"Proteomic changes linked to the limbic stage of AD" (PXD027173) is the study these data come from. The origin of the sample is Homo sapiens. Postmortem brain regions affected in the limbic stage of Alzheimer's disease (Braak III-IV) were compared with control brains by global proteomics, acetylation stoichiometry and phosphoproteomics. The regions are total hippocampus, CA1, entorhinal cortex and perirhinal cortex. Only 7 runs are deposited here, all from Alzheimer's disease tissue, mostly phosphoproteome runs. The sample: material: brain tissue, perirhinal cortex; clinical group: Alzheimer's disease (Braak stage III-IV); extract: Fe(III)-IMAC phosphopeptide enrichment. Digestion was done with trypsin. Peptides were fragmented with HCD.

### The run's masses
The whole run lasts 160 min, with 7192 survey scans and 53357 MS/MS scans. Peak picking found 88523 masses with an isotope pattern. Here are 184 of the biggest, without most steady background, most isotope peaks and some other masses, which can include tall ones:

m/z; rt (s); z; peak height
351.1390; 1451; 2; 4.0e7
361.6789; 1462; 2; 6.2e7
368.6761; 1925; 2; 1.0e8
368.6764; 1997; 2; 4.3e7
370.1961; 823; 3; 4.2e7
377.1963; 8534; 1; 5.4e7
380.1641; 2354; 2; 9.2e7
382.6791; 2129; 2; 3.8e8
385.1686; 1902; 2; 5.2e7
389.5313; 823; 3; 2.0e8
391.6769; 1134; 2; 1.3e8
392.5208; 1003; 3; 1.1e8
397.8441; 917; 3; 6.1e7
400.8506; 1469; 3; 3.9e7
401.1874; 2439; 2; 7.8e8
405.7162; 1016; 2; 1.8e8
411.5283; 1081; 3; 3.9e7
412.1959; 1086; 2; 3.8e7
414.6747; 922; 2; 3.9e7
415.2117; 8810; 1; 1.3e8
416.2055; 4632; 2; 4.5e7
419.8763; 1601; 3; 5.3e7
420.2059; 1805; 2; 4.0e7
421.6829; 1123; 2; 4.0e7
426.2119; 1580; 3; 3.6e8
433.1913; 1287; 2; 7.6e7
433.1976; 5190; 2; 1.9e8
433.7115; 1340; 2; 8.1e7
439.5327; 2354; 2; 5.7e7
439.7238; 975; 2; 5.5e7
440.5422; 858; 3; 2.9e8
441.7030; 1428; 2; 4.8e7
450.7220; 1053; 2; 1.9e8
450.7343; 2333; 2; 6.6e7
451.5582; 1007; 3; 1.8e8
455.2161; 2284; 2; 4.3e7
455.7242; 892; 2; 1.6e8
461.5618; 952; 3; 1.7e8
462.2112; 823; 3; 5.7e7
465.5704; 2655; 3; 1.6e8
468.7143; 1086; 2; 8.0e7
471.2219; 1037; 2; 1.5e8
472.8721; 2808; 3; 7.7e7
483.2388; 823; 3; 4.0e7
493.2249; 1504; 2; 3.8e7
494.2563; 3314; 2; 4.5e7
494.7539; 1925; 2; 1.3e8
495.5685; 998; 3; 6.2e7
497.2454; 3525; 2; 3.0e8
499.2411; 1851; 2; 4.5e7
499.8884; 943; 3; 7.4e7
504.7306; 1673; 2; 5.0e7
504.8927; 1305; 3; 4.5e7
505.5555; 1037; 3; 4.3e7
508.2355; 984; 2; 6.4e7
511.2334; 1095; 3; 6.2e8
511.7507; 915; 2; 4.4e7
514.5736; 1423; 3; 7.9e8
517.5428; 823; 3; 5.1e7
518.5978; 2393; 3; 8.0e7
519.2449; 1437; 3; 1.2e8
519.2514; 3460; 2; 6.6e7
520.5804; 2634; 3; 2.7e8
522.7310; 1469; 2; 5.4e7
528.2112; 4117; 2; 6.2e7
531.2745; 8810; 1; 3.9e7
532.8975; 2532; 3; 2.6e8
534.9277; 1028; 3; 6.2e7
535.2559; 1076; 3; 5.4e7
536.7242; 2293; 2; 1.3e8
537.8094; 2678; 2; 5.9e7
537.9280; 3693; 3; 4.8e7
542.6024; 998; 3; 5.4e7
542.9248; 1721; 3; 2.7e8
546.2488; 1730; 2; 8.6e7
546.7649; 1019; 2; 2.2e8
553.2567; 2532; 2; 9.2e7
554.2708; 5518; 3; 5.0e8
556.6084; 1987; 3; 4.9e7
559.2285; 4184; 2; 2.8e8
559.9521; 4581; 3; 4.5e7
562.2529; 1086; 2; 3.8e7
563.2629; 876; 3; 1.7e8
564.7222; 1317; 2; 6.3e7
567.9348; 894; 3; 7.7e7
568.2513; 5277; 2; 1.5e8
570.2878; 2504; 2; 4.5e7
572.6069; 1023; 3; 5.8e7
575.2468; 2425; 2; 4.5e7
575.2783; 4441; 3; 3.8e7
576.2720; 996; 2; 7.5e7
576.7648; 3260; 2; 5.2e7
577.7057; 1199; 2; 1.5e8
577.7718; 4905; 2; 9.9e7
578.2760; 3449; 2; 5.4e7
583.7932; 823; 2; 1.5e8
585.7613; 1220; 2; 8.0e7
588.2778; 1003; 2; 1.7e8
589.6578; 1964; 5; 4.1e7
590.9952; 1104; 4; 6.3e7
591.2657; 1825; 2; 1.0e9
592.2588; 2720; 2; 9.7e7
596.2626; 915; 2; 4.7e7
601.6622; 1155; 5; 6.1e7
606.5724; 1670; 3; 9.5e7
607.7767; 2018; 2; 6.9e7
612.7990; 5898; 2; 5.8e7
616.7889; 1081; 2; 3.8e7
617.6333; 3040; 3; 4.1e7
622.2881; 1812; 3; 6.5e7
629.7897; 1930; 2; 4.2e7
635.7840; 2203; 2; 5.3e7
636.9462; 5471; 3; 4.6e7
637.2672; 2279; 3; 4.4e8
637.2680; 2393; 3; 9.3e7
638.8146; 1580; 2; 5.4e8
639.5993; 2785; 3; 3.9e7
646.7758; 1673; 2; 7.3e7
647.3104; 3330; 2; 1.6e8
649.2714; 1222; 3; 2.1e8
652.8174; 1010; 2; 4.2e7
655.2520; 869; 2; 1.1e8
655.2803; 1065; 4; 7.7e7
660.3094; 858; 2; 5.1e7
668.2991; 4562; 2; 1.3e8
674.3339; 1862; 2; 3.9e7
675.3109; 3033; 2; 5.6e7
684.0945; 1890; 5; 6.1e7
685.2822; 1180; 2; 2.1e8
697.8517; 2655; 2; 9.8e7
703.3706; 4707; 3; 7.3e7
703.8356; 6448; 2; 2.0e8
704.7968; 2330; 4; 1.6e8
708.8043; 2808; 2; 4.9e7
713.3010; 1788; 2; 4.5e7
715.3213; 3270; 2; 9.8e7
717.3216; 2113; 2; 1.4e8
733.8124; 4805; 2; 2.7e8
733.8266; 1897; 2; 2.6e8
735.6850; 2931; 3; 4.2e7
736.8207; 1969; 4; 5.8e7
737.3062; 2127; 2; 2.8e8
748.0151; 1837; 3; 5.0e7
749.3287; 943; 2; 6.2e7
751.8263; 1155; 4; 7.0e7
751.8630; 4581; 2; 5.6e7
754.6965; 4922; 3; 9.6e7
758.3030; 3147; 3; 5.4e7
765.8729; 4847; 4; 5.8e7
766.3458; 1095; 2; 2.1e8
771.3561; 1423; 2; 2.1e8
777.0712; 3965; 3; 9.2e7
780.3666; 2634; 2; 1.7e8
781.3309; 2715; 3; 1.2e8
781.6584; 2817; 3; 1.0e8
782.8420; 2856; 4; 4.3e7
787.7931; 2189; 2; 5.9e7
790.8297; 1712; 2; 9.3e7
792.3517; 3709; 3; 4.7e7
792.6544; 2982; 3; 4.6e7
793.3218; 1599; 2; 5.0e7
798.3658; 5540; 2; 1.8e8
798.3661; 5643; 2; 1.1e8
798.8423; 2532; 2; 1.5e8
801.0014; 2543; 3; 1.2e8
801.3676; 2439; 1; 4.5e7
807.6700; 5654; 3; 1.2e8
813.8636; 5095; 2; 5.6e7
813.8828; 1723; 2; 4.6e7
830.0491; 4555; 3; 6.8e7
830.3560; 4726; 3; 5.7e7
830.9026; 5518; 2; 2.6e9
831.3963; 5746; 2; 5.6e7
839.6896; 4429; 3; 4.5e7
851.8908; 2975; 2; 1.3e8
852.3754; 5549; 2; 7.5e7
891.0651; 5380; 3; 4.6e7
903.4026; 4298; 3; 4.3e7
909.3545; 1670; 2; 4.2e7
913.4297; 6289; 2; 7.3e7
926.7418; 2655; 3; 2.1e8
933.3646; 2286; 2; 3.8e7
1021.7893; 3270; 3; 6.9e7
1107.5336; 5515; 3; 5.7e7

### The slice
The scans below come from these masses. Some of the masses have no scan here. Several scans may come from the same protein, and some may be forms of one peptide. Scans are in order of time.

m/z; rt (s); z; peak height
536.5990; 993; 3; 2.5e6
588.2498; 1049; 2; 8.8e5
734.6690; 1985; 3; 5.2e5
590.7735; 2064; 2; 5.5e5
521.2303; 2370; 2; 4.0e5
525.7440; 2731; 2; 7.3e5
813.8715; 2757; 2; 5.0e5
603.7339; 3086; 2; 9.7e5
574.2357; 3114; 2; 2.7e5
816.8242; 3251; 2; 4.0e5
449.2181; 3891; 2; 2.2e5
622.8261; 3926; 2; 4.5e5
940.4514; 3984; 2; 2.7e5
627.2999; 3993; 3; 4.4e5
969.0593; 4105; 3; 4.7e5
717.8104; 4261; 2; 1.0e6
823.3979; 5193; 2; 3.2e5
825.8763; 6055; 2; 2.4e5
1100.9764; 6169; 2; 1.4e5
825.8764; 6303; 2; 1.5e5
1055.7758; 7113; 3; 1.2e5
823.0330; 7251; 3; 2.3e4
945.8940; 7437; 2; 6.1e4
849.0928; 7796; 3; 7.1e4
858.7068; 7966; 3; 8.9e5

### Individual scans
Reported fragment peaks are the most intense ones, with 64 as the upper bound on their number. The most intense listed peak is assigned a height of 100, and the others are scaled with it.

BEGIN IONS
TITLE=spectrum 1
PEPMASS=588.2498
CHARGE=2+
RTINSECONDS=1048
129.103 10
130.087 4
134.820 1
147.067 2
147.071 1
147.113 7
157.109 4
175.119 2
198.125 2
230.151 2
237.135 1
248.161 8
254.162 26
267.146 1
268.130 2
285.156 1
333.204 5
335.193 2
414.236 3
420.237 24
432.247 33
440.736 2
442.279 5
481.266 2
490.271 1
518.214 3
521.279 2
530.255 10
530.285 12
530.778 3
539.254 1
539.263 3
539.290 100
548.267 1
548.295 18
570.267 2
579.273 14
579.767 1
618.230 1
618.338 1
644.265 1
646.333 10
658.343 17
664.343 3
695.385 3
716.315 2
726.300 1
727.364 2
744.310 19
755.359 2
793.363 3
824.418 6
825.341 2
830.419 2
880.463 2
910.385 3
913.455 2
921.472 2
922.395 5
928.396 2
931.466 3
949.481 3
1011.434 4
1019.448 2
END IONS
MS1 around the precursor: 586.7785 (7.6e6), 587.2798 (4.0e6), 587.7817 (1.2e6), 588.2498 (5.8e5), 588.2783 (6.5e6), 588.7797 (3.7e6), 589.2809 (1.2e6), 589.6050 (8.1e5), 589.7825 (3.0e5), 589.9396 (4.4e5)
Candidates, best first: unidentified

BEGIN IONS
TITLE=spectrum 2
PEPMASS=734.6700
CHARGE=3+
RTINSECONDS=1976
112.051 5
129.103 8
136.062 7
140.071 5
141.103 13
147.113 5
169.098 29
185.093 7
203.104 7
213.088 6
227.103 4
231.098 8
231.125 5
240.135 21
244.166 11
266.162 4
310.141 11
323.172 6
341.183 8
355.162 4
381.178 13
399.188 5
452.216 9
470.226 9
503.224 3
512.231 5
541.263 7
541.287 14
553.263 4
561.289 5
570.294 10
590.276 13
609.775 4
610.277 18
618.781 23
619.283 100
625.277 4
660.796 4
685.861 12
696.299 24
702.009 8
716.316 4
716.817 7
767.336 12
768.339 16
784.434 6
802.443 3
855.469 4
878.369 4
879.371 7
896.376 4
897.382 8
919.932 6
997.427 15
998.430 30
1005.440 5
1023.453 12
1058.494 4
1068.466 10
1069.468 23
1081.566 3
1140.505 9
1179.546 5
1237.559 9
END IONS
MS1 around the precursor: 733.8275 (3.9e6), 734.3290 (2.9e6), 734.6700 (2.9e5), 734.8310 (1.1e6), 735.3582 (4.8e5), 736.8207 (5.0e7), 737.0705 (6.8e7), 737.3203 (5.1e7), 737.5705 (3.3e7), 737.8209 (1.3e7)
Candidates, best first: {"KHPGGGESDASPEAGS[Phospho]GGGGVALK": "fairly confident, 90%"}
Source protein: Large neutral amino acids transporter small subunit 2 (SLC7A8, Q9UHI5)
Explained peaks: y1 (147.113), y5 2+ (244.166), y13 (1179.546), y13 2+ (590.276), b2 (266.162), b11 (1023.453), b11 2+ (512.231), b13 2+ (625.277), b14 2+ (660.796), y1-H2O (129.103), y10-H3PO4 (784.434), y11-H3PO4 (855.469), y13-H3PO4 (1081.566), y13-H3PO4 2+ (541.287), y22-H3PO4 2+ (919.932), b11-H2O (1005.440), b11-H2O 2+ (503.224), p-H3PO4 3+ (702.009)

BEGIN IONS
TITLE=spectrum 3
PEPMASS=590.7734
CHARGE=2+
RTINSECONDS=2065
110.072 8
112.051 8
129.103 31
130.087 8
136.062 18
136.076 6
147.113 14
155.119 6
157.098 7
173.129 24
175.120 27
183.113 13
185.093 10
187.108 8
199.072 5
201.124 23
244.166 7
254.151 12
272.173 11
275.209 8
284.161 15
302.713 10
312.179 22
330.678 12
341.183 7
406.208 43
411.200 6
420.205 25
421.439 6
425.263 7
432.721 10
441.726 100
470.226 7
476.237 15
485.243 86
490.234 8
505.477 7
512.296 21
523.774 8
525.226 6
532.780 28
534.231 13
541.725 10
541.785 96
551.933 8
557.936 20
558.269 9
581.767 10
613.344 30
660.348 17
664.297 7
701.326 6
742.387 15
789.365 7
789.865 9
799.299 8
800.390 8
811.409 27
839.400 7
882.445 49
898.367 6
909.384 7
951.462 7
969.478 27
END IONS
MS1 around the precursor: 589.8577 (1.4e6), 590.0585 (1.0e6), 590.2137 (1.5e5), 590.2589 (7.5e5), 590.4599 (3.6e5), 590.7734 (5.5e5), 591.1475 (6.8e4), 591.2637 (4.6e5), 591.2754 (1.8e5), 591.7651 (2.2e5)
Candidates, best first: {"LSAS[Phospho]ETSLHR": "confident, 99%"}
Source protein: Early endosome antigen 1 (EEA1, Q15075)
Explained peaks: y1 (175.120), y2 (312.179), y3 (425.263), y4 (512.296), y5 (613.344), y6 (742.387), y7 (909.384), y9 2+ (534.231), b2 (201.124), y7-H3PO4 (811.409), y7-H3PO4 2+ (406.208), y8-H3PO4 (882.445), y8-H3PO4 2+ (441.726), y9-H3PO4 (969.478), y9-H3PO4 2+ (485.243), y9-H2O 2+ (525.226), b2-H2O (183.113), b3-H2O (254.151), b4-H3PO4 (341.183), b5-H3PO4 (470.226), a2 (173.129), a3 (244.166), p-H3PO4 2+ (541.785), p-H2O 2+ (581.767), imm H (110.072)

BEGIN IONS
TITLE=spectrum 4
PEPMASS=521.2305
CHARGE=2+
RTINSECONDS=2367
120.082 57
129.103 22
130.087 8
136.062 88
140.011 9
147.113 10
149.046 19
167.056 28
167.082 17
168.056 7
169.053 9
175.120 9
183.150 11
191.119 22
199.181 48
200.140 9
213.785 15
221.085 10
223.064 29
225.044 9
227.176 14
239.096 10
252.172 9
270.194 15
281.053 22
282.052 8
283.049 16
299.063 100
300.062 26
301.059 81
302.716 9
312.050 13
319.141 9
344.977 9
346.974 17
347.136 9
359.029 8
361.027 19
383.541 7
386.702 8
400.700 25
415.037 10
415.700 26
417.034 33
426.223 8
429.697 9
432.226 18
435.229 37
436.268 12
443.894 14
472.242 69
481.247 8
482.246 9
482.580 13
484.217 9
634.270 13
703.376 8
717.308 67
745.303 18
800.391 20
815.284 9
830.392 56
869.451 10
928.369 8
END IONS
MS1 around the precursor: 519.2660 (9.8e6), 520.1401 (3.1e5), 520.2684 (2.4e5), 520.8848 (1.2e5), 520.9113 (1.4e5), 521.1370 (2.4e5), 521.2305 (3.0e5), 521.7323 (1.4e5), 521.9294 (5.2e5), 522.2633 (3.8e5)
Candidates, best first: {"ILT[Phospho]EDQDK": "confident, 99%"}
Source protein: Mitogen-activated protein kinase kinase kinase 5 (MAP3K5, Q99683)
Explained peaks: y1 (147.113), y5 (634.270), y6 (815.284), y7 (928.369), b2 (227.176), y1-H2O (129.103), y1-NH3 (130.087), y6-H3PO4 (717.308), y7-H3PO4 (830.392), y7-H3PO4 2+ (415.700), a2 (199.181), p-H3PO4 2+ (472.242)

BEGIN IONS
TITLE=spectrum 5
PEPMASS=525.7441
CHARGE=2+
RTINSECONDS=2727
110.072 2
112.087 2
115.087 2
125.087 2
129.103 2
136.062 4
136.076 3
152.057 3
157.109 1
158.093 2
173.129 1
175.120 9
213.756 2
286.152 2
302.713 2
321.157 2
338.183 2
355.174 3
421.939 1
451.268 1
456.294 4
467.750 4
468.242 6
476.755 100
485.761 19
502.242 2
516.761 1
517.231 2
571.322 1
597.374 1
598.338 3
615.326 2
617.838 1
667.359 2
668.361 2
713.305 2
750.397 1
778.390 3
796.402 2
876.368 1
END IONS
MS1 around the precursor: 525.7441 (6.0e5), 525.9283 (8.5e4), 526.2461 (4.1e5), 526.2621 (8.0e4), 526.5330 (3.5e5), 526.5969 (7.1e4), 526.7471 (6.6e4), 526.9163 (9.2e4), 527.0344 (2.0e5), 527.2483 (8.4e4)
Candidates, best first: {"RES[Phospho]FLYR": "confident, 99%"}
Source protein: 3',5'-cyclic-AMP phosphodiesterase 4B (PDE4B, Q07343) (or a close relative)
Explained peaks: y1 (175.120), y2 (338.183), y3 (451.268), y4 (598.338), b2 (286.152), b5 (713.305), b6 (876.368), y1-H2O (157.109), y1-NH3 (158.093), y2-NH3 (321.157), y5-H3PO4 (667.359), y6-H3PO4 (796.402), b3-H3PO4 (355.174), b4-H3PO4 (502.242), b5-H3PO4 (615.326), b6-H3PO4 (778.390), p-H3PO4 2+ (476.755), p-NH3 2+ (517.231), imm R-NH3 (112.087), imm Y (136.076)

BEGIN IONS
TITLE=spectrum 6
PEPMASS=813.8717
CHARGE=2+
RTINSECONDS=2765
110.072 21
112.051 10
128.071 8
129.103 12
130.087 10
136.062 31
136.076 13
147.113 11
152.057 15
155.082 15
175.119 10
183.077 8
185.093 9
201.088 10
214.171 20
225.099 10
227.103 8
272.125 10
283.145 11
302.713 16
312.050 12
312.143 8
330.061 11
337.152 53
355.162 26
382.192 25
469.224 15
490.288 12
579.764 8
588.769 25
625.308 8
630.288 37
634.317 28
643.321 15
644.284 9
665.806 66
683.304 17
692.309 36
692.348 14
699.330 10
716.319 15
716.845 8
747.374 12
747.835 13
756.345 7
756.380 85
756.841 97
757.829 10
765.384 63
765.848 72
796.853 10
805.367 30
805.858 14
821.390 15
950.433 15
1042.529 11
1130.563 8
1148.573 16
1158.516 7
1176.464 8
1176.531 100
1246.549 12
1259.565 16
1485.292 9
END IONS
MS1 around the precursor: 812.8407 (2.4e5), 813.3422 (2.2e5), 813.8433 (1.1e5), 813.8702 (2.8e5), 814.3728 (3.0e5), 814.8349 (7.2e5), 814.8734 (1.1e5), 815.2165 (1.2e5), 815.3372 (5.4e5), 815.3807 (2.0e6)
Candidates, best first: {"LMHSS[Phospho]SLNNTSISR": "doubtful, 30%", "LMHSSS[Phospho]LNNTSISR": "doubtful, 25%", "LMHSSSLNNTS[Phospho]ISR": "doubtful, 15%", "LMHSSSLNNTSIS[Phospho]R": "doubtful, 10%"}
Source protein: 3',5'-cyclic-AMP phosphodiesterase 4B (PDE4B, Q07343), if the peptide is right
Explained peaks, taking the likeliest candidate: y1 (175.119), y10 (1158.516), y10 2+ (579.764), b3 (382.192), b4 (469.224), b12 2+ (683.304), b12-H3PO4 2+ (634.317), imm H (110.072)

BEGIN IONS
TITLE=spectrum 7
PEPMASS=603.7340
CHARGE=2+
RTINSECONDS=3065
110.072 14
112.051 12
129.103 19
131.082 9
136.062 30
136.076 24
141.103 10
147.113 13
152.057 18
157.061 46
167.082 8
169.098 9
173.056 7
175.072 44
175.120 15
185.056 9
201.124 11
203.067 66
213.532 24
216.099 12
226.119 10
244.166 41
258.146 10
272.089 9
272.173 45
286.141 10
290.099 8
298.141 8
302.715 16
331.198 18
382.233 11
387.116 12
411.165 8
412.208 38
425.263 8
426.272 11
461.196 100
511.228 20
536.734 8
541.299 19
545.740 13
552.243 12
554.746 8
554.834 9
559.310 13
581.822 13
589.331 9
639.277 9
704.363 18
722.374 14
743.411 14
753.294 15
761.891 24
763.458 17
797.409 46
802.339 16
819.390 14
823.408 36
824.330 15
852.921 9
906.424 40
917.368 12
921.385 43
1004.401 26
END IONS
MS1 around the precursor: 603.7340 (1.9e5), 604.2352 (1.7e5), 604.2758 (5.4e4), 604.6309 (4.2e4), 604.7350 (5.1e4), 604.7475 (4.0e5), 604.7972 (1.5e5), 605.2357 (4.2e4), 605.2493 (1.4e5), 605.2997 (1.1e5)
Candidates, best first: {"SDSDYDLS[Phospho]PK": "confident, 99%"}
Source protein: 3',5'-cyclic-AMP phosphodiesterase 4B (PDE4B, Q07343) (or a close relative)
Explained peaks: y1 (147.113), y2 (244.166), y3 (411.165), y5 (639.277), y6 (802.339), y7 (917.368), y8 (1004.401), b2 (203.067), b3 (290.099), y1-H2O (129.103), y4-H3PO4 (426.272), y5-H3PO4 (541.299), y6-H3PO4 (704.363), y7-H3PO4 (819.390), y8-H3PO4 (906.424), y9-H3PO4 2+ (511.228), b2-H2O (185.056), b3-H2O (272.089), b4-H2O (387.116), a2 (175.072), p-H3PO4 2+ (554.746), imm Y (136.076)

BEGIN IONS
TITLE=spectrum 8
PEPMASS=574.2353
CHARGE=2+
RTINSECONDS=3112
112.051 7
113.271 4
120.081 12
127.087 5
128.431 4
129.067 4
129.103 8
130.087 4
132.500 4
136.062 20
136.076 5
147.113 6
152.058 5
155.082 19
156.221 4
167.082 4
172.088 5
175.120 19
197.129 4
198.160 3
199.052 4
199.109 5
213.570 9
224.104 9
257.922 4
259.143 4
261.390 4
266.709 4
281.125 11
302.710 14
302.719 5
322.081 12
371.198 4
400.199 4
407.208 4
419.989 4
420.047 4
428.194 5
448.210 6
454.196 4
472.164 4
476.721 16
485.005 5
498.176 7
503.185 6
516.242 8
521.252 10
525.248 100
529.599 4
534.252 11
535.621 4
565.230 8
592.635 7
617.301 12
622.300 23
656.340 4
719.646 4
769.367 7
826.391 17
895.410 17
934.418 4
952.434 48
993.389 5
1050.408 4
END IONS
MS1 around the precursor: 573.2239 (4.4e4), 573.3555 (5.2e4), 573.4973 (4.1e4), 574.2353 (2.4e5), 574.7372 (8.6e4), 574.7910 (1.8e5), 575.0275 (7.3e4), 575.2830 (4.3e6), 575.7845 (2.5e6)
Candidates, best first: {"PGS[Phospho]GFTNTMR": "confident, 99%"}
Source protein: Pyruvate kinase PKM (PKM, P14618)
Explained peaks: y1 (175.120), y3 (407.208), y4 (521.252), y5 (622.300), y6 (769.367), y7 (826.391), y8 (993.389), y9 (1050.408), b2 (155.082), b3 (322.081), y8-H3PO4 (895.410), y8-H3PO4 2+ (448.210), y9-H3PO4 (952.434), y9-H3PO4 2+ (476.721), b3-H3PO4 (224.104), b4-H3PO4 (281.125), b5-H3PO4 (428.194), a2 (127.087), p-H3PO4 2+ (525.248), p-H2O 2+ (565.230), imm F (120.081)

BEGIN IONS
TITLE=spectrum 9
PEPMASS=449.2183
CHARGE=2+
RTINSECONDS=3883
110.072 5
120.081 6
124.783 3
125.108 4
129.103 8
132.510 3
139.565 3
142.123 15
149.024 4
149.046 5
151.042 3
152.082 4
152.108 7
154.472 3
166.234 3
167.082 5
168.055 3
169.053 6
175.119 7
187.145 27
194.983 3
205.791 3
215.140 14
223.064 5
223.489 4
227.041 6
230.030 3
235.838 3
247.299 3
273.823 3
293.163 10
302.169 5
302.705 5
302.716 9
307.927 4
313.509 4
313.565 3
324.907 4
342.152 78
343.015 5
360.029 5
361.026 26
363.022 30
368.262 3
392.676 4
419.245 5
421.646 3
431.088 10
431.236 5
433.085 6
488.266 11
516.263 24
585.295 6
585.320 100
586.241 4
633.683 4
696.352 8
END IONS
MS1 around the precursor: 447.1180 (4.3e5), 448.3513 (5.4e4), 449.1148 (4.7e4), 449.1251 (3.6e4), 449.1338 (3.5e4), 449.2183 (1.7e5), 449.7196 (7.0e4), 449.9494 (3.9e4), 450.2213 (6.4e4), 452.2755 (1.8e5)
Candidates, best first: {"LTPS[Phospho]MLR": "confident, 99%"}
Source protein: Clavesin-2 (CLVS2, Q5SYC1)
Explained peaks: y1 (175.119), y3 (419.245), y4 (586.241), y5 2+ (342.152), y6 2+ (392.676), b2 (215.140), y4-H3PO4 (488.266), y5-H3PO4 (585.320), y5-H3PO4 2+ (293.163), a2 (187.145)

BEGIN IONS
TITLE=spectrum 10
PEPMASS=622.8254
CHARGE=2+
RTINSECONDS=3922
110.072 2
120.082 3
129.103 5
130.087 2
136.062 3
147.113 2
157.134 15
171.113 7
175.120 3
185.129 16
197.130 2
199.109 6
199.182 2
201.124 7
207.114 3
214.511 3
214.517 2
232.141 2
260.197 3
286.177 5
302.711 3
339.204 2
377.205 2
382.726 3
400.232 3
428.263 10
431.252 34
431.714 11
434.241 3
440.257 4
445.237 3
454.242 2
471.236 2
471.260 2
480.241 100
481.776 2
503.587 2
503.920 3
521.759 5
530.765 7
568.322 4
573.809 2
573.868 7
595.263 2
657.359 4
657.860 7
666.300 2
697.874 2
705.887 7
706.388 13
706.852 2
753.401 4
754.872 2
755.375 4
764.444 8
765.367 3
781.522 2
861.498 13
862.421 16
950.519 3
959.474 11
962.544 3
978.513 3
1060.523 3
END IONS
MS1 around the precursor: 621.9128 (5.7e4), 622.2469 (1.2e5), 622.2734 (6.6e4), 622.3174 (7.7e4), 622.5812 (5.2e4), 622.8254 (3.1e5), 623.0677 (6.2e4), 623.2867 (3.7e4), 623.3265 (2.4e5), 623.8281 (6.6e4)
Candidates, best first: {"AITPPVAS[Phospho]PVGR": "confident, 99%"}
Source protein: Trafficking protein particle complex subunit 14 (TRAPPC14, Q8WVR3)
Explained peaks: y1 (175.120), y2 (232.141), y4 (428.263), y5 (595.263), y6 (666.300), y7 (765.367), y8 (862.421), y8 2+ (431.714), y9 (959.474), y9 2+ (480.241), y10 (1060.523), y10 2+ (530.765), b2 (185.129), b3 (286.177), y6-H3PO4 (568.322), y8-H3PO4 (764.444), y8-H3PO4 2+ (382.726), y9-H3PO4 (861.498), y9-H3PO4 2+ (431.252), y9-H2O 2+ (471.236), y10-H3PO4 (962.544), y10-H3PO4 2+ (481.776), y10-H2O 2+ (521.759), a2 (157.134), internal VA (171.113), internal PV (197.130), internal TP (199.109)

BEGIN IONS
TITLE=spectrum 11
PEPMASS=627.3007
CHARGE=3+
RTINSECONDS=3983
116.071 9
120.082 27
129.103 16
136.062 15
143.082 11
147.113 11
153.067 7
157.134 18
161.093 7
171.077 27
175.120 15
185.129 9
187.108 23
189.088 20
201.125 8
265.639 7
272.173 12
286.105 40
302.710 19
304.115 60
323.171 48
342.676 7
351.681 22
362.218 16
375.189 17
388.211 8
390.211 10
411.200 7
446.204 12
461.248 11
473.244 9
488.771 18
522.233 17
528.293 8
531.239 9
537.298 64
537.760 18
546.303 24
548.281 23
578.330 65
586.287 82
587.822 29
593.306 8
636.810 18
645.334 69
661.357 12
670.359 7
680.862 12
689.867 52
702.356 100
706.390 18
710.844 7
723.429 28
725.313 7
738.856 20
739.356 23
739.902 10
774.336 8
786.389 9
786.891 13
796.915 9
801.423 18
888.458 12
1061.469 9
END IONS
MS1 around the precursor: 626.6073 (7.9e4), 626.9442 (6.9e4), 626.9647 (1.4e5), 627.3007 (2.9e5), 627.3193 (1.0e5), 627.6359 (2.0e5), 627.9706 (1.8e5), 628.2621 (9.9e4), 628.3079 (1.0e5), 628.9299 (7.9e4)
Candidates, best first: {"IGPQQS[Phospho]ISTSVGPSASQR": "tentative, 60%", "IGPQQSIS[Phospho]TSVGPSASQR": "doubtful, 25%", "STDVGFTPPS[Phospho]SPPTRPR picked at isotope +1": "doubtful, 10%"}
Source protein: Ras-related protein Rab-2B (RAB2B, Q8WUD1)
Explained peaks, taking the likeliest candidate: y1 (175.120), y3 (390.211), y4 (461.248), y5 (548.281), y6 (645.334), y6 2+ (323.171), y7 (702.356), y7 2+ (351.681), y8 (801.423), y9 (888.458), y5-H2O 2+ (265.639), y7-H2O 2+ (342.676), b6-H3PO4 (593.306), b7-H3PO4 (706.390), b10-H2O (1061.469), internal STSV (375.189), internal GPQQ (411.200)

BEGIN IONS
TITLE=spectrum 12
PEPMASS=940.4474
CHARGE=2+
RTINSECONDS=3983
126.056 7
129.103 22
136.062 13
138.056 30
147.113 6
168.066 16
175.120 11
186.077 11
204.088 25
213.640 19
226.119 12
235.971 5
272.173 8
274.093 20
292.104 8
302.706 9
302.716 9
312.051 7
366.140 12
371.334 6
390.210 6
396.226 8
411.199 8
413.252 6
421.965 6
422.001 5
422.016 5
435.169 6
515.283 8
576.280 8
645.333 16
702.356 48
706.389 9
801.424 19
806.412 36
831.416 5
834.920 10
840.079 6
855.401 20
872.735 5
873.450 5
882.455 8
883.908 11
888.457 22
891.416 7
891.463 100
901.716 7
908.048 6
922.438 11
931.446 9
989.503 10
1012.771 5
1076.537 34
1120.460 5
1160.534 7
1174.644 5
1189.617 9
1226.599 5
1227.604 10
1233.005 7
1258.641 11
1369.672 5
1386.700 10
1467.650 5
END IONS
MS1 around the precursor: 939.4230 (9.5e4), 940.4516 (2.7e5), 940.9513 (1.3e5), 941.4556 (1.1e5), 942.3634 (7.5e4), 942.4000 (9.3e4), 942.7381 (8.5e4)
Candidates, best first: {"IGPQQS[Phospho]ISTSVGPSASQR": "fairly confident, 90%"}
Source protein: Ras-related protein Rab-2B (RAB2B, Q8WUD1)
Explained peaks: y1 (175.120), y3 (390.210), y6 (645.333), y7 (702.356), y8 (801.424), y9 (888.457), y10 (989.503), y11 (1076.537), y12 (1189.617), y16 2+ (855.401), y17 2+ (883.908), b4 (396.226), y13-H3PO4 (1258.641), y14-H3PO4 (1386.700), y14-NH3 (1467.650), y16-H3PO4 2+ (806.412), y17-H3PO4 2+ (834.920), b7-H3PO4 (706.389), b11-H2O (1160.534), p-H3PO4 2+ (891.463), p-H2O 2+ (931.446), internal PQ (226.119), internal GPQQ (411.199)

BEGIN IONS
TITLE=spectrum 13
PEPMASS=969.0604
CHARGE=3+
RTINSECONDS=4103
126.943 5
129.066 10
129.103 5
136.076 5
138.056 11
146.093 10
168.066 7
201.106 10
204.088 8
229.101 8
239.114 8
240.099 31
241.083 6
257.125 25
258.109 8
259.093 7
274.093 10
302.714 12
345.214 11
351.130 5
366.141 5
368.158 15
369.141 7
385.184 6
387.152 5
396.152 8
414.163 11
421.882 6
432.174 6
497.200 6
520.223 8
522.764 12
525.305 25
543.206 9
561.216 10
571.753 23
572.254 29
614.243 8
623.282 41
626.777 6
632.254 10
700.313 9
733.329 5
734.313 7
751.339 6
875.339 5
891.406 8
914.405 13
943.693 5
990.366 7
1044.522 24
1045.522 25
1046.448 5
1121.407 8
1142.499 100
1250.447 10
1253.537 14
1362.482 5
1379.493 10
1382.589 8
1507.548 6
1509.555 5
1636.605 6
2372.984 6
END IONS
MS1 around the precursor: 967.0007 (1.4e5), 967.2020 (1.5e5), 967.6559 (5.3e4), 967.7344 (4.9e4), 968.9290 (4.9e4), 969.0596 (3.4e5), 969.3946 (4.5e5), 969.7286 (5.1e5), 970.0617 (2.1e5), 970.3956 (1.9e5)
Candidates, best first: {"GSGTEEANEDMEEQQQPMYQPT[Phospho]PTK": "confident, 98%"}
Source protein: Large neutral amino acids transporter small subunit 2 (SLC7A8, Q9UHI5)
Explained peaks: y3 (345.214), y5 (623.282), y6 (751.339), y7 (914.405), y9 (1142.499), y9 2+ (571.753), b5 (432.174), b6 (561.216), b7 (632.254), b9 (875.339), b10 (990.366), b11 (1121.407), b12 (1250.447), b13 (1379.493), b14 (1507.548), y1-H2O (129.103), y5-H3PO4 (525.305), y6-H2O (733.329), y6-NH3 (734.313), y9-H3PO4 (1044.522), y9-H3PO4 2+ (522.764), y10-NH3 (1253.537), y10-H2O 2+ (626.777), b5-H2O (414.163), b6-H2O (543.206), b7-H2O (614.243), internal PM-CO (201.106), internal PM (229.101), internal EQ-H2O (240.099), internal EE-H2O (241.083), internal QQ (257.125), internal EQ (258.109), internal EE (259.093), internal EEQ-H2O (369.141), internal QQQ (385.184), internal EEQ (387.152), internal QPMY (520.223), imm Y (136.076), y9 2+ isotope (572.254), y9-H3PO4 isotope (1045.522)

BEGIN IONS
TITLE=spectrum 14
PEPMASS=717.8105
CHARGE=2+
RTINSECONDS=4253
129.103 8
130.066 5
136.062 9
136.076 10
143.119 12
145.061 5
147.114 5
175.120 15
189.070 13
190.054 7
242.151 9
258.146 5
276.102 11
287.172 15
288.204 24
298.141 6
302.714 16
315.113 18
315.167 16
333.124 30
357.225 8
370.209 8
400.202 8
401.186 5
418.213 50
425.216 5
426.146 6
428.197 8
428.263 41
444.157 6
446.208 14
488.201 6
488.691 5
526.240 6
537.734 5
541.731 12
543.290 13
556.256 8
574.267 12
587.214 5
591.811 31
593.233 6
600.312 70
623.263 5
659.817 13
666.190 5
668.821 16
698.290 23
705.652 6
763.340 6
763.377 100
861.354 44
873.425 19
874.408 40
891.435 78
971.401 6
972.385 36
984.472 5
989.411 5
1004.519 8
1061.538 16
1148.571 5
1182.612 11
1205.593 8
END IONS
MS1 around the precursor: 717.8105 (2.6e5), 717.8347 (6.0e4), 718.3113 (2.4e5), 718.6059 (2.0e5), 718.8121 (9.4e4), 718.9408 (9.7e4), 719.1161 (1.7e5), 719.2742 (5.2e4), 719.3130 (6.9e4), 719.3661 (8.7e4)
Candidates, best first: {"MGSGIQYGDAS[Phospho]LR": "confident, 99%"}
Source protein: Ras-related protein Rab-4B (RAB4B, P61018)
Explained peaks: y1 (175.120), y2 (288.204), y4 (526.240), y6 (698.290), y7 (861.354), y8 (989.411), b2 (189.070), b3 (276.102), b4 (333.124), b5 (446.208), b6 (574.267), y3-H3PO4 (357.225), y4-H3PO4 (428.263), y5-H3PO4 (543.290), y5-H2O (623.263), y6-H3PO4 (600.312), y7-H3PO4 (763.377), y8-H3PO4 (891.435), y8-H2O (971.401), y8-NH3 (972.385), y9-H3PO4 (1004.519), y10-H3PO4 (1061.538), y11-H3PO4 (1148.571), y12-H3PO4 (1205.593), b4-H2O (315.113), b5-H2O (428.197), b6-H2O (556.256), a5 (418.213), p-H3PO4 2+ (668.821), internal GS (145.061), internal IQ (242.151), internal SGI (258.146), internal GSGI (315.167), imm Y (136.076)

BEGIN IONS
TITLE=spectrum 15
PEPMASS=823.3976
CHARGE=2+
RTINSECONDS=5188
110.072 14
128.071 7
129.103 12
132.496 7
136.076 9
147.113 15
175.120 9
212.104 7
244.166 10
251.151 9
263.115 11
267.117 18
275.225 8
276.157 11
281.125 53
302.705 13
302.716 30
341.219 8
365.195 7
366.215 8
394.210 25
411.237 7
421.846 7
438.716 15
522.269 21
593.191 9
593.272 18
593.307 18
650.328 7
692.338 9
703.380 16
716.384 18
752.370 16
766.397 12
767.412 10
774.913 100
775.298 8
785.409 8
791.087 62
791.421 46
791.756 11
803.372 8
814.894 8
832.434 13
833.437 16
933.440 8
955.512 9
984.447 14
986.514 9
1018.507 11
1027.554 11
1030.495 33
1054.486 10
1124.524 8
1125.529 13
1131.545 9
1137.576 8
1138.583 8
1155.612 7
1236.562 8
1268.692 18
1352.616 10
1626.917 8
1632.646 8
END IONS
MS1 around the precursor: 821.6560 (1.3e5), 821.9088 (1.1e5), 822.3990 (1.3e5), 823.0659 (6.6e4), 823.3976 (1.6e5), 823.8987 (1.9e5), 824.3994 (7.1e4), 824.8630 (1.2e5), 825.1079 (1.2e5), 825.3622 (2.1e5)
Candidates, best first: {"[Acetyl]-THLQAGLS[Phospho]PETLEK": "tentative, 50%", "[Acetyl]-THLQAGLS[Phospho]PETIEK": "tentative, 50%"}
Source protein: Clavesin-2 (CLVS2, Q5SYC1) (or a close relative)
Explained peaks, taking the likeliest candidate: y1 (147.113), y2 (276.157), y6 (716.384), y10 (1124.524), b2 (281.125), b3 (394.210), b4 (522.269), b5 (593.307), b6 (650.328), y1-H2O (129.103), y7-H3PO4 (785.409), y9-H3PO4 (955.512), b2-H2O (263.115), b8-H3PO4 (832.434), a3 (366.215), imm H (110.072)

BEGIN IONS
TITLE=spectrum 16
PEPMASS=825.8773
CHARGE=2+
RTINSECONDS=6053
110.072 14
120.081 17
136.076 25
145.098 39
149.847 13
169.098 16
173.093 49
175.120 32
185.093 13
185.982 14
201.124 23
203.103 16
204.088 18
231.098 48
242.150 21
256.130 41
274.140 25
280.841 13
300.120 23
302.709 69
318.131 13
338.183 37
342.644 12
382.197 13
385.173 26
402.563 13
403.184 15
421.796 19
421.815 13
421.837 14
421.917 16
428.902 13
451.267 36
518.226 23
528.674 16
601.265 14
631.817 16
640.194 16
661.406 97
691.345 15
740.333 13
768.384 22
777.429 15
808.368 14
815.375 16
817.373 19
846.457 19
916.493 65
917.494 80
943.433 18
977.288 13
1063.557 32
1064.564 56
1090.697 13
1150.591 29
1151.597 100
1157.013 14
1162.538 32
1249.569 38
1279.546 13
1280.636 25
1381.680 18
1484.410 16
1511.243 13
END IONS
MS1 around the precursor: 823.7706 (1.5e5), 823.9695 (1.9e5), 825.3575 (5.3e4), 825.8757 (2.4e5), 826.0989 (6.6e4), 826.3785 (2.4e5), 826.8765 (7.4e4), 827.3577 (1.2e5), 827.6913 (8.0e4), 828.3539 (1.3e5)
Candidates, best first: {"TATESFAS[Phospho]DPILYR": "confident, 99%"}
Source protein: Pyruvate kinase PKM (PKM, P14618)
Explained peaks: y1 (175.120), y2 (338.183), y3 (451.267), y5 (661.406), y7 (943.433), b2 (173.093), b3 (274.140), b4 (403.184), y8-H3PO4 (916.493), y9-H3PO4 (1063.557), y10-H3PO4 (1150.591), b3-H2O (256.130), b4-H2O (385.173), a2 (145.098), internal TES-H2O (300.120), internal TES (318.131), imm F (120.081), imm Y (136.076)

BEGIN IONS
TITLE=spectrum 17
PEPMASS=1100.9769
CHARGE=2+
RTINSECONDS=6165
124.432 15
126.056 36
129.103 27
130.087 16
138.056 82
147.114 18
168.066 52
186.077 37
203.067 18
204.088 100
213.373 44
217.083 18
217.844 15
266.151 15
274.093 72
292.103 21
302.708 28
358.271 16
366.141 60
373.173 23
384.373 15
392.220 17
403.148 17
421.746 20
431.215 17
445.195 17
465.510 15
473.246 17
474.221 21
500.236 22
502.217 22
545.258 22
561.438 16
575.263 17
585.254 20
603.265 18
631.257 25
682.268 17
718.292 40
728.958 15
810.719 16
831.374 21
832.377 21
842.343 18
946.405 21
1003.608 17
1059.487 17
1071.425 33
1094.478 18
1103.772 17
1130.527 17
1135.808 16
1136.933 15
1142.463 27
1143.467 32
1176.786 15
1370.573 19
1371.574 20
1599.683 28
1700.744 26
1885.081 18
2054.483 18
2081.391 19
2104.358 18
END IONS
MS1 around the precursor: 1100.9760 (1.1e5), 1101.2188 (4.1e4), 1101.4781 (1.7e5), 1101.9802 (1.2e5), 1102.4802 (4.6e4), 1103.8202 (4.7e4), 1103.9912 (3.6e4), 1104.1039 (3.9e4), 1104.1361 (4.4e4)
Candidates, best first: {"DSLGETDIDIATEDKS[Phospho]PVDT": "confident, 98%"}
Source protein: 3',5'-cyclic-AMP phosphodiesterase 4B (PDE4B, Q07343)
Explained peaks: y4 (431.215), y9 (1071.425), y10 (1142.463), y12 (1370.573), b2 (203.067), b4 (373.173), b5 (502.217), b6 (603.265), b7 (718.292), b8 (831.374), b9 (946.405), b10 (1059.487), b11 (1130.527), y2-H2O (217.083), y5-H3PO4 (500.236), b6-H2O (585.254), a5 (474.221), internal GETD (403.148), internal TDID (445.195), b8 isotope (832.377), y10 isotope (1143.467), y12 isotope (1371.574)

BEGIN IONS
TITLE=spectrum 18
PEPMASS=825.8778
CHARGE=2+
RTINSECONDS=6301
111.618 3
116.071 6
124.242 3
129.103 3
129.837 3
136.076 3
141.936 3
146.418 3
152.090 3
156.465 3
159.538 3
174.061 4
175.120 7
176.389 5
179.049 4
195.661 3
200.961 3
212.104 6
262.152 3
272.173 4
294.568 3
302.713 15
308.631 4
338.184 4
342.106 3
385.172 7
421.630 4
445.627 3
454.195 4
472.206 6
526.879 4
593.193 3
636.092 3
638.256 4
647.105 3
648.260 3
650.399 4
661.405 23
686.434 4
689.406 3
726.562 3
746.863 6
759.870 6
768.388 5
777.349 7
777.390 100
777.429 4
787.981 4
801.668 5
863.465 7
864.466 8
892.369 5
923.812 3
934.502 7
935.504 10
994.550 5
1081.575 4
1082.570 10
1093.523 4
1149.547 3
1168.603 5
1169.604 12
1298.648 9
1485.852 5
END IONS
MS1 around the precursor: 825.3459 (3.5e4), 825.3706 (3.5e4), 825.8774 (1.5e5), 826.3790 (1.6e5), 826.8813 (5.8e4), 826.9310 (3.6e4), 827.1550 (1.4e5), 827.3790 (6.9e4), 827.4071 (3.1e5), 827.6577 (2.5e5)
Same precursor as scan 16, but 4 min later. A modification may sit on another residue here, which would move the fragments between the two sites. Shared peaks include scan 16's y1, y2 and y5.
Candidates, best first: {"T[Phospho]ATESFASDPILYR": "tentative, 50%", "TAT[Phospho]ESFASDPILYR": "tentative, 45%"}
Source protein: Pyruvate kinase PKM (PKM, P14618)
Explained peaks, taking the likeliest candidate: y1 (175.120), y2 (338.184), y5 (661.405), y7 (863.465), y8 (934.502), y9 (1081.575), y10 (1168.603), b4-H3PO4 (385.172), b5-H3PO4 (472.206), b8-H3PO4 (777.349), b9-H3PO4 (892.369), imm Y (136.076), y7 isotope (864.466)

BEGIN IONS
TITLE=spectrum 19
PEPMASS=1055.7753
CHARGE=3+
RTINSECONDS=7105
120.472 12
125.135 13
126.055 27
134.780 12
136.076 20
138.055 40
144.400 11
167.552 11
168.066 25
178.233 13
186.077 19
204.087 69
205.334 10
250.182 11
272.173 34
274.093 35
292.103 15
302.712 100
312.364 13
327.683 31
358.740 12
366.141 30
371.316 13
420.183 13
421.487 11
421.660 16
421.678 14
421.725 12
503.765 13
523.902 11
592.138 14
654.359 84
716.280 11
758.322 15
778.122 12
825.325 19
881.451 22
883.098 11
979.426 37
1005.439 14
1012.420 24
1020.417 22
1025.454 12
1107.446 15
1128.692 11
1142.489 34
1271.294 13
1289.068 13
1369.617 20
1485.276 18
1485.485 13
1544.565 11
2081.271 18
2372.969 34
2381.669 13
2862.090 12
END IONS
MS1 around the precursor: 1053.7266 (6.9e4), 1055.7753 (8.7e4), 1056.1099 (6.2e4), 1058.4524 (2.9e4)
Candidates, best first: {"SPESDLEDFSDETNTENLYGTS[Phospho]PPSTPR": "leaning, 80%", "SPESDLEDFSDETNTENLYGT[Phospho]SPPSTPR": "doubtful, 10%"}
Source protein: Mitogen-activated protein kinase kinase kinase 4 (MAP3K4, Q9Y6R4)
Explained peaks, taking the likeliest candidate: y2 (272.173), y6 (654.359), y6 2+ (327.683), y9 (979.426), y10 (1142.489), y12 (1369.617), b7 (758.322), b9 (1020.417), b10 (1107.446), y9-H3PO4 (881.451), imm Y (136.076)

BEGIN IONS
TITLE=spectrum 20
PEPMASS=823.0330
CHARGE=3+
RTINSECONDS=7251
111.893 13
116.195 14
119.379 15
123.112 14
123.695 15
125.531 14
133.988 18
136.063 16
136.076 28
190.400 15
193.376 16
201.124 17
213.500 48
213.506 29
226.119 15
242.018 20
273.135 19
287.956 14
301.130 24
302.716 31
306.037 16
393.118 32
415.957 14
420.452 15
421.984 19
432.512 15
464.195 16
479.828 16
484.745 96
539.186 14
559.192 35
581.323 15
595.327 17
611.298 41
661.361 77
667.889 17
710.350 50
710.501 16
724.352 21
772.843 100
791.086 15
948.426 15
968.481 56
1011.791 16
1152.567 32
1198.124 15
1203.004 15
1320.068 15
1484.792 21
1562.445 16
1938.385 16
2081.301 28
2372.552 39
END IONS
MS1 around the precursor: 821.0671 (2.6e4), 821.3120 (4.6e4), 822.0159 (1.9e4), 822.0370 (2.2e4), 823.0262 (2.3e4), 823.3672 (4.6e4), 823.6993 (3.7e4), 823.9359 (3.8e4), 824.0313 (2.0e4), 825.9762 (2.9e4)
Candidates, best first: {"NWYQSMIPQS[Phospho]PSPPLDEQNR": "fairly confident, 90%"}
Source protein: 3',5'-cyclic-AMP phosphodiesterase 4B (PDE4B, Q07343)
Explained peaks: y8 (968.481), y8 2+ (484.745), y10 (1152.567), y13 2+ (772.843), b2 (301.130), b3 (464.195), y11-H3PO4 2+ (611.298), a2 (273.135), internal PQS[Phospho] (393.118), imm Y (136.076)

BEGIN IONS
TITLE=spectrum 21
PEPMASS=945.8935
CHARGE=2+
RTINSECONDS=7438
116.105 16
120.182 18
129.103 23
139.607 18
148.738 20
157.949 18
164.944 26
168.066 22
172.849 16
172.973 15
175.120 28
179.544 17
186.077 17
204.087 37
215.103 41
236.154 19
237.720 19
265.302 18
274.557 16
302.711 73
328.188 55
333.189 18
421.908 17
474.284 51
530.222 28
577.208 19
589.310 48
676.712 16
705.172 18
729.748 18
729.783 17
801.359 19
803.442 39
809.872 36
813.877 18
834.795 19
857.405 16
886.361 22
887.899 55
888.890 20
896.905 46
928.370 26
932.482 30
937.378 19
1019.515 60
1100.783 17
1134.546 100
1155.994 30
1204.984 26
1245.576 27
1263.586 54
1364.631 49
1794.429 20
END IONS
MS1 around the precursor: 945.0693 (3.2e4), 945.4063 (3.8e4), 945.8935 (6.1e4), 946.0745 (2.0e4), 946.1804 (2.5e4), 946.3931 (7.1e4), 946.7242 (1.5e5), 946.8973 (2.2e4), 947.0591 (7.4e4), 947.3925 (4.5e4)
Candidates, best first: {"SSGT[Phospho]NTEDSELTDWLR": "leaning, 80%", "S[Phospho]SGTNTEDSELTDWLR": "doubtful, 10%", "SS[Phospho]GTNTEDSELTDWLR": "doubtful, 10%"}
Source protein: Mitogen-activated protein kinase kinase kinase 5 (MAP3K5, Q99683)
Explained peaks, taking the likeliest candidate: y1 (175.120), y3 (474.284), y4 (589.310), y6 (803.442), y7 (932.482), y8 (1019.515), y9 (1134.546), y10 (1263.586), y11 (1364.631), y10-H2O (1245.576), y14-H3PO4 2+ (809.872), b6-H3PO4 (530.222), p-H3PO4 2+ (896.905), p-NH3 2+ (937.378)

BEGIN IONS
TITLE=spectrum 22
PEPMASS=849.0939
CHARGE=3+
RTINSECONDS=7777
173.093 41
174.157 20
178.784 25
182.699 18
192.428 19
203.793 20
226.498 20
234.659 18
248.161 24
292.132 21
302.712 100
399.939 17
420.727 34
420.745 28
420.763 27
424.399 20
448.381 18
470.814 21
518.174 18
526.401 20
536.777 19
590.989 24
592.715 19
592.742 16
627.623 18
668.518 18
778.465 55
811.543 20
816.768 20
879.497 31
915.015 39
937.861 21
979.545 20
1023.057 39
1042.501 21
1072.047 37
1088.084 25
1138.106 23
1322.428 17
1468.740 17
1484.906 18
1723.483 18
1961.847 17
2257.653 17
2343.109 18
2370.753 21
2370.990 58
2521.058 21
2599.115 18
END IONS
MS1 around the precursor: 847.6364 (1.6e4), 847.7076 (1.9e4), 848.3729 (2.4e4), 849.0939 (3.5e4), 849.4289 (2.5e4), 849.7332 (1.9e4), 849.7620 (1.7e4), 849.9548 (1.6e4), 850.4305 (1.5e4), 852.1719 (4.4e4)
Candidates, best first: {"TATES[Phospho]FASDPILYRPVAVALDTK": "fairly confident, 85%"}
Source protein: Pyruvate kinase PKM (PKM, P14618)
Explained peaks: y2 (248.161), y14 2+ (778.465), y16 2+ (879.497), y17 2+ (915.015), y19 2+ (1072.047), b2 (173.093), y18-H2O 2+ (979.545), y19-H3PO4 2+ (1023.057), y21-H3PO4 2+ (1138.106)

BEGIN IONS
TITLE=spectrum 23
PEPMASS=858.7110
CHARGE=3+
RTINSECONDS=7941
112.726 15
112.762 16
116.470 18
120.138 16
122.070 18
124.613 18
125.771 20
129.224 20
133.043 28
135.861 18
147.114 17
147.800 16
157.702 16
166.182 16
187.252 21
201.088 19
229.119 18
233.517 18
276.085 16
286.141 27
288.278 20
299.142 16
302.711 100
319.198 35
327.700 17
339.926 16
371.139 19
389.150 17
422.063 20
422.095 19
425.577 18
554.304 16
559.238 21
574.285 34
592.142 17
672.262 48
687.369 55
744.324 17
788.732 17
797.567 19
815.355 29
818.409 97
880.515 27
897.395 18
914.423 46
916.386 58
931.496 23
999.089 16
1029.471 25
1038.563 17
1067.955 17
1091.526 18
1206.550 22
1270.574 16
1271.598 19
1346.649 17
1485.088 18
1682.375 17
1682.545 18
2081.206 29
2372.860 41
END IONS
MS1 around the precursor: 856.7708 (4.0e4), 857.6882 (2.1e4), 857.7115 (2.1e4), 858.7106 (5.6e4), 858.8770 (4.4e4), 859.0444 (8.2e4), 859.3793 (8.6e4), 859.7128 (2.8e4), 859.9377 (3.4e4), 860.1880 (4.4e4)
Candidates, best first: {"AEGSDVANAVLDGADC[Carbamidomethyl]IMLS[Phospho]GETAK": "confident, 98%"}
Source protein: Pyruvate kinase PKM (PKM, P14618)
Explained peaks: y1 (147.114), y3 (319.198), y6 (672.262), y8 (916.386), y9 (1029.471), b2 (201.088), b6 (559.238), b8 (744.324), b9 (815.355), b10 (914.423), y6-H3PO4 (574.285), y7-H3PO4 (687.369), y8-H3PO4 (818.409), y9-H3PO4 (931.496), y10-H3PO4 (1091.526), y11-H3PO4 (1206.550), b10-NH3 (897.395), internal DVA (286.141), internal DC[Carbamidomethyl]I (389.150), imm C(cam) (133.043)

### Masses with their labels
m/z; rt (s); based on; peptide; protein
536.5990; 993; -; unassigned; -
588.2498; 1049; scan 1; unassigned; -
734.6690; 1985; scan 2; KHPGGGESDASPEAGS[Phospho]GGGGVALK; SLC7A8
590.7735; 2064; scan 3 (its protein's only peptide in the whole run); LSAS[Phospho]ETSLHR; EEA1 (rests on one peptide)
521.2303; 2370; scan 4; ILT[Phospho]EDQDK; MAP3K5
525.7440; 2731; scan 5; RES[Phospho]FLYR; PDE4B (or a close relative)
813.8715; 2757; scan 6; LMHSS[Phospho]SLNNTSISR (only a guess); PDE4B, if the peptide is right
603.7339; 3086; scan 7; SDSDYDLS[Phospho]PK; PDE4B (or a close relative)
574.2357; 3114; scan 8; PGS[Phospho]GFTNTMR; PKM
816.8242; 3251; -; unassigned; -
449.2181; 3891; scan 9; LTPS[Phospho]MLR; CLVS2
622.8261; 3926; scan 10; AITPPVAS[Phospho]PVGR; TRAPPC14
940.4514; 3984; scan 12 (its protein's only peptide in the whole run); IGPQQS[Phospho]ISTSVGPSASQR; RAB2B (rests on one peptide)
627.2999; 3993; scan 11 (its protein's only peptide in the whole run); IGPQQS[Phospho]ISTSVGPSASQR (site uncertain); RAB2B (rests on one peptide)
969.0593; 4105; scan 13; GSGTEEANEDMEEQQQPMYQPT[Phospho]PTK; SLC7A8
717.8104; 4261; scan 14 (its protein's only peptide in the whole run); MGSGIQYGDAS[Phospho]LR; RAB4B (rests on one peptide)
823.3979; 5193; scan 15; [Acetyl]-THLQAGLS[Phospho]PETLEK (I or L uncertain); CLVS2 (or a close relative)
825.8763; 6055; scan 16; TATESFAS[Phospho]DPILYR; PKM
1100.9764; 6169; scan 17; DSLGETDIDIATEDKS[Phospho]PVDT; PDE4B
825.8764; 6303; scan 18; T[Phospho]ATESFASDPILYR (site uncertain); PKM
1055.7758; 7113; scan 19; SPESDLEDFSDETNTENLYGTS[Phospho]PPSTPR (site uncertain); MAP3K4
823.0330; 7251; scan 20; NWYQSMIPQS[Phospho]PSPPLDEQNR; PDE4B
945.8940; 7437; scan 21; SSGT[Phospho]NTEDSELTDWLR (site uncertain); MAP3K5
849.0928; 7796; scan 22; TATES[Phospho]FASDPILYRPVAVALDTK; PKM
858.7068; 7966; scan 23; AEGSDVANAVLDGADC[Carbamidomethyl]IMLS[Phospho]GETAK; PKM

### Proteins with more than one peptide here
- Scans 2 and 13: 2 peptides of Large neutral amino acids transporter small subunit 2 (SLC7A8, Q9UHI5). These scans cover residues 14-37 and 501-525 of its 535 residues.
- Scans 4 and 21: 2 peptides of Mitogen-activated protein kinase kinase kinase 5 (MAP3K5, Q99683). These scans cover residues 1057-1064 and 1303-1318 of its 1374 residues.
- Scans 5, 7, 17 and 20: 4 peptides of 3',5'-cyclic-AMP phosphodiesterase 4B (PDE4B, Q07343). These scans cover residues 131-147, 650-669 and 717-736 of its 736 residues. 2 of the peptides could also come from a close relative. Scan 6 may belong here too.
- Scans 8, 16, 18, 22 and 23: 4 peptides of Pyruvate kinase PKM (PKM, P14618). These scans cover residues 93-115, 343-367 and 517-526 of its 531 residues.
- Scans 9 and 15: 2 peptides of Clavesin-2 (CLVS2, Q5SYC1). These scans cover residues 2-15 and 175-181 of its 327 residues. 1 of the peptides could also come from a close relative.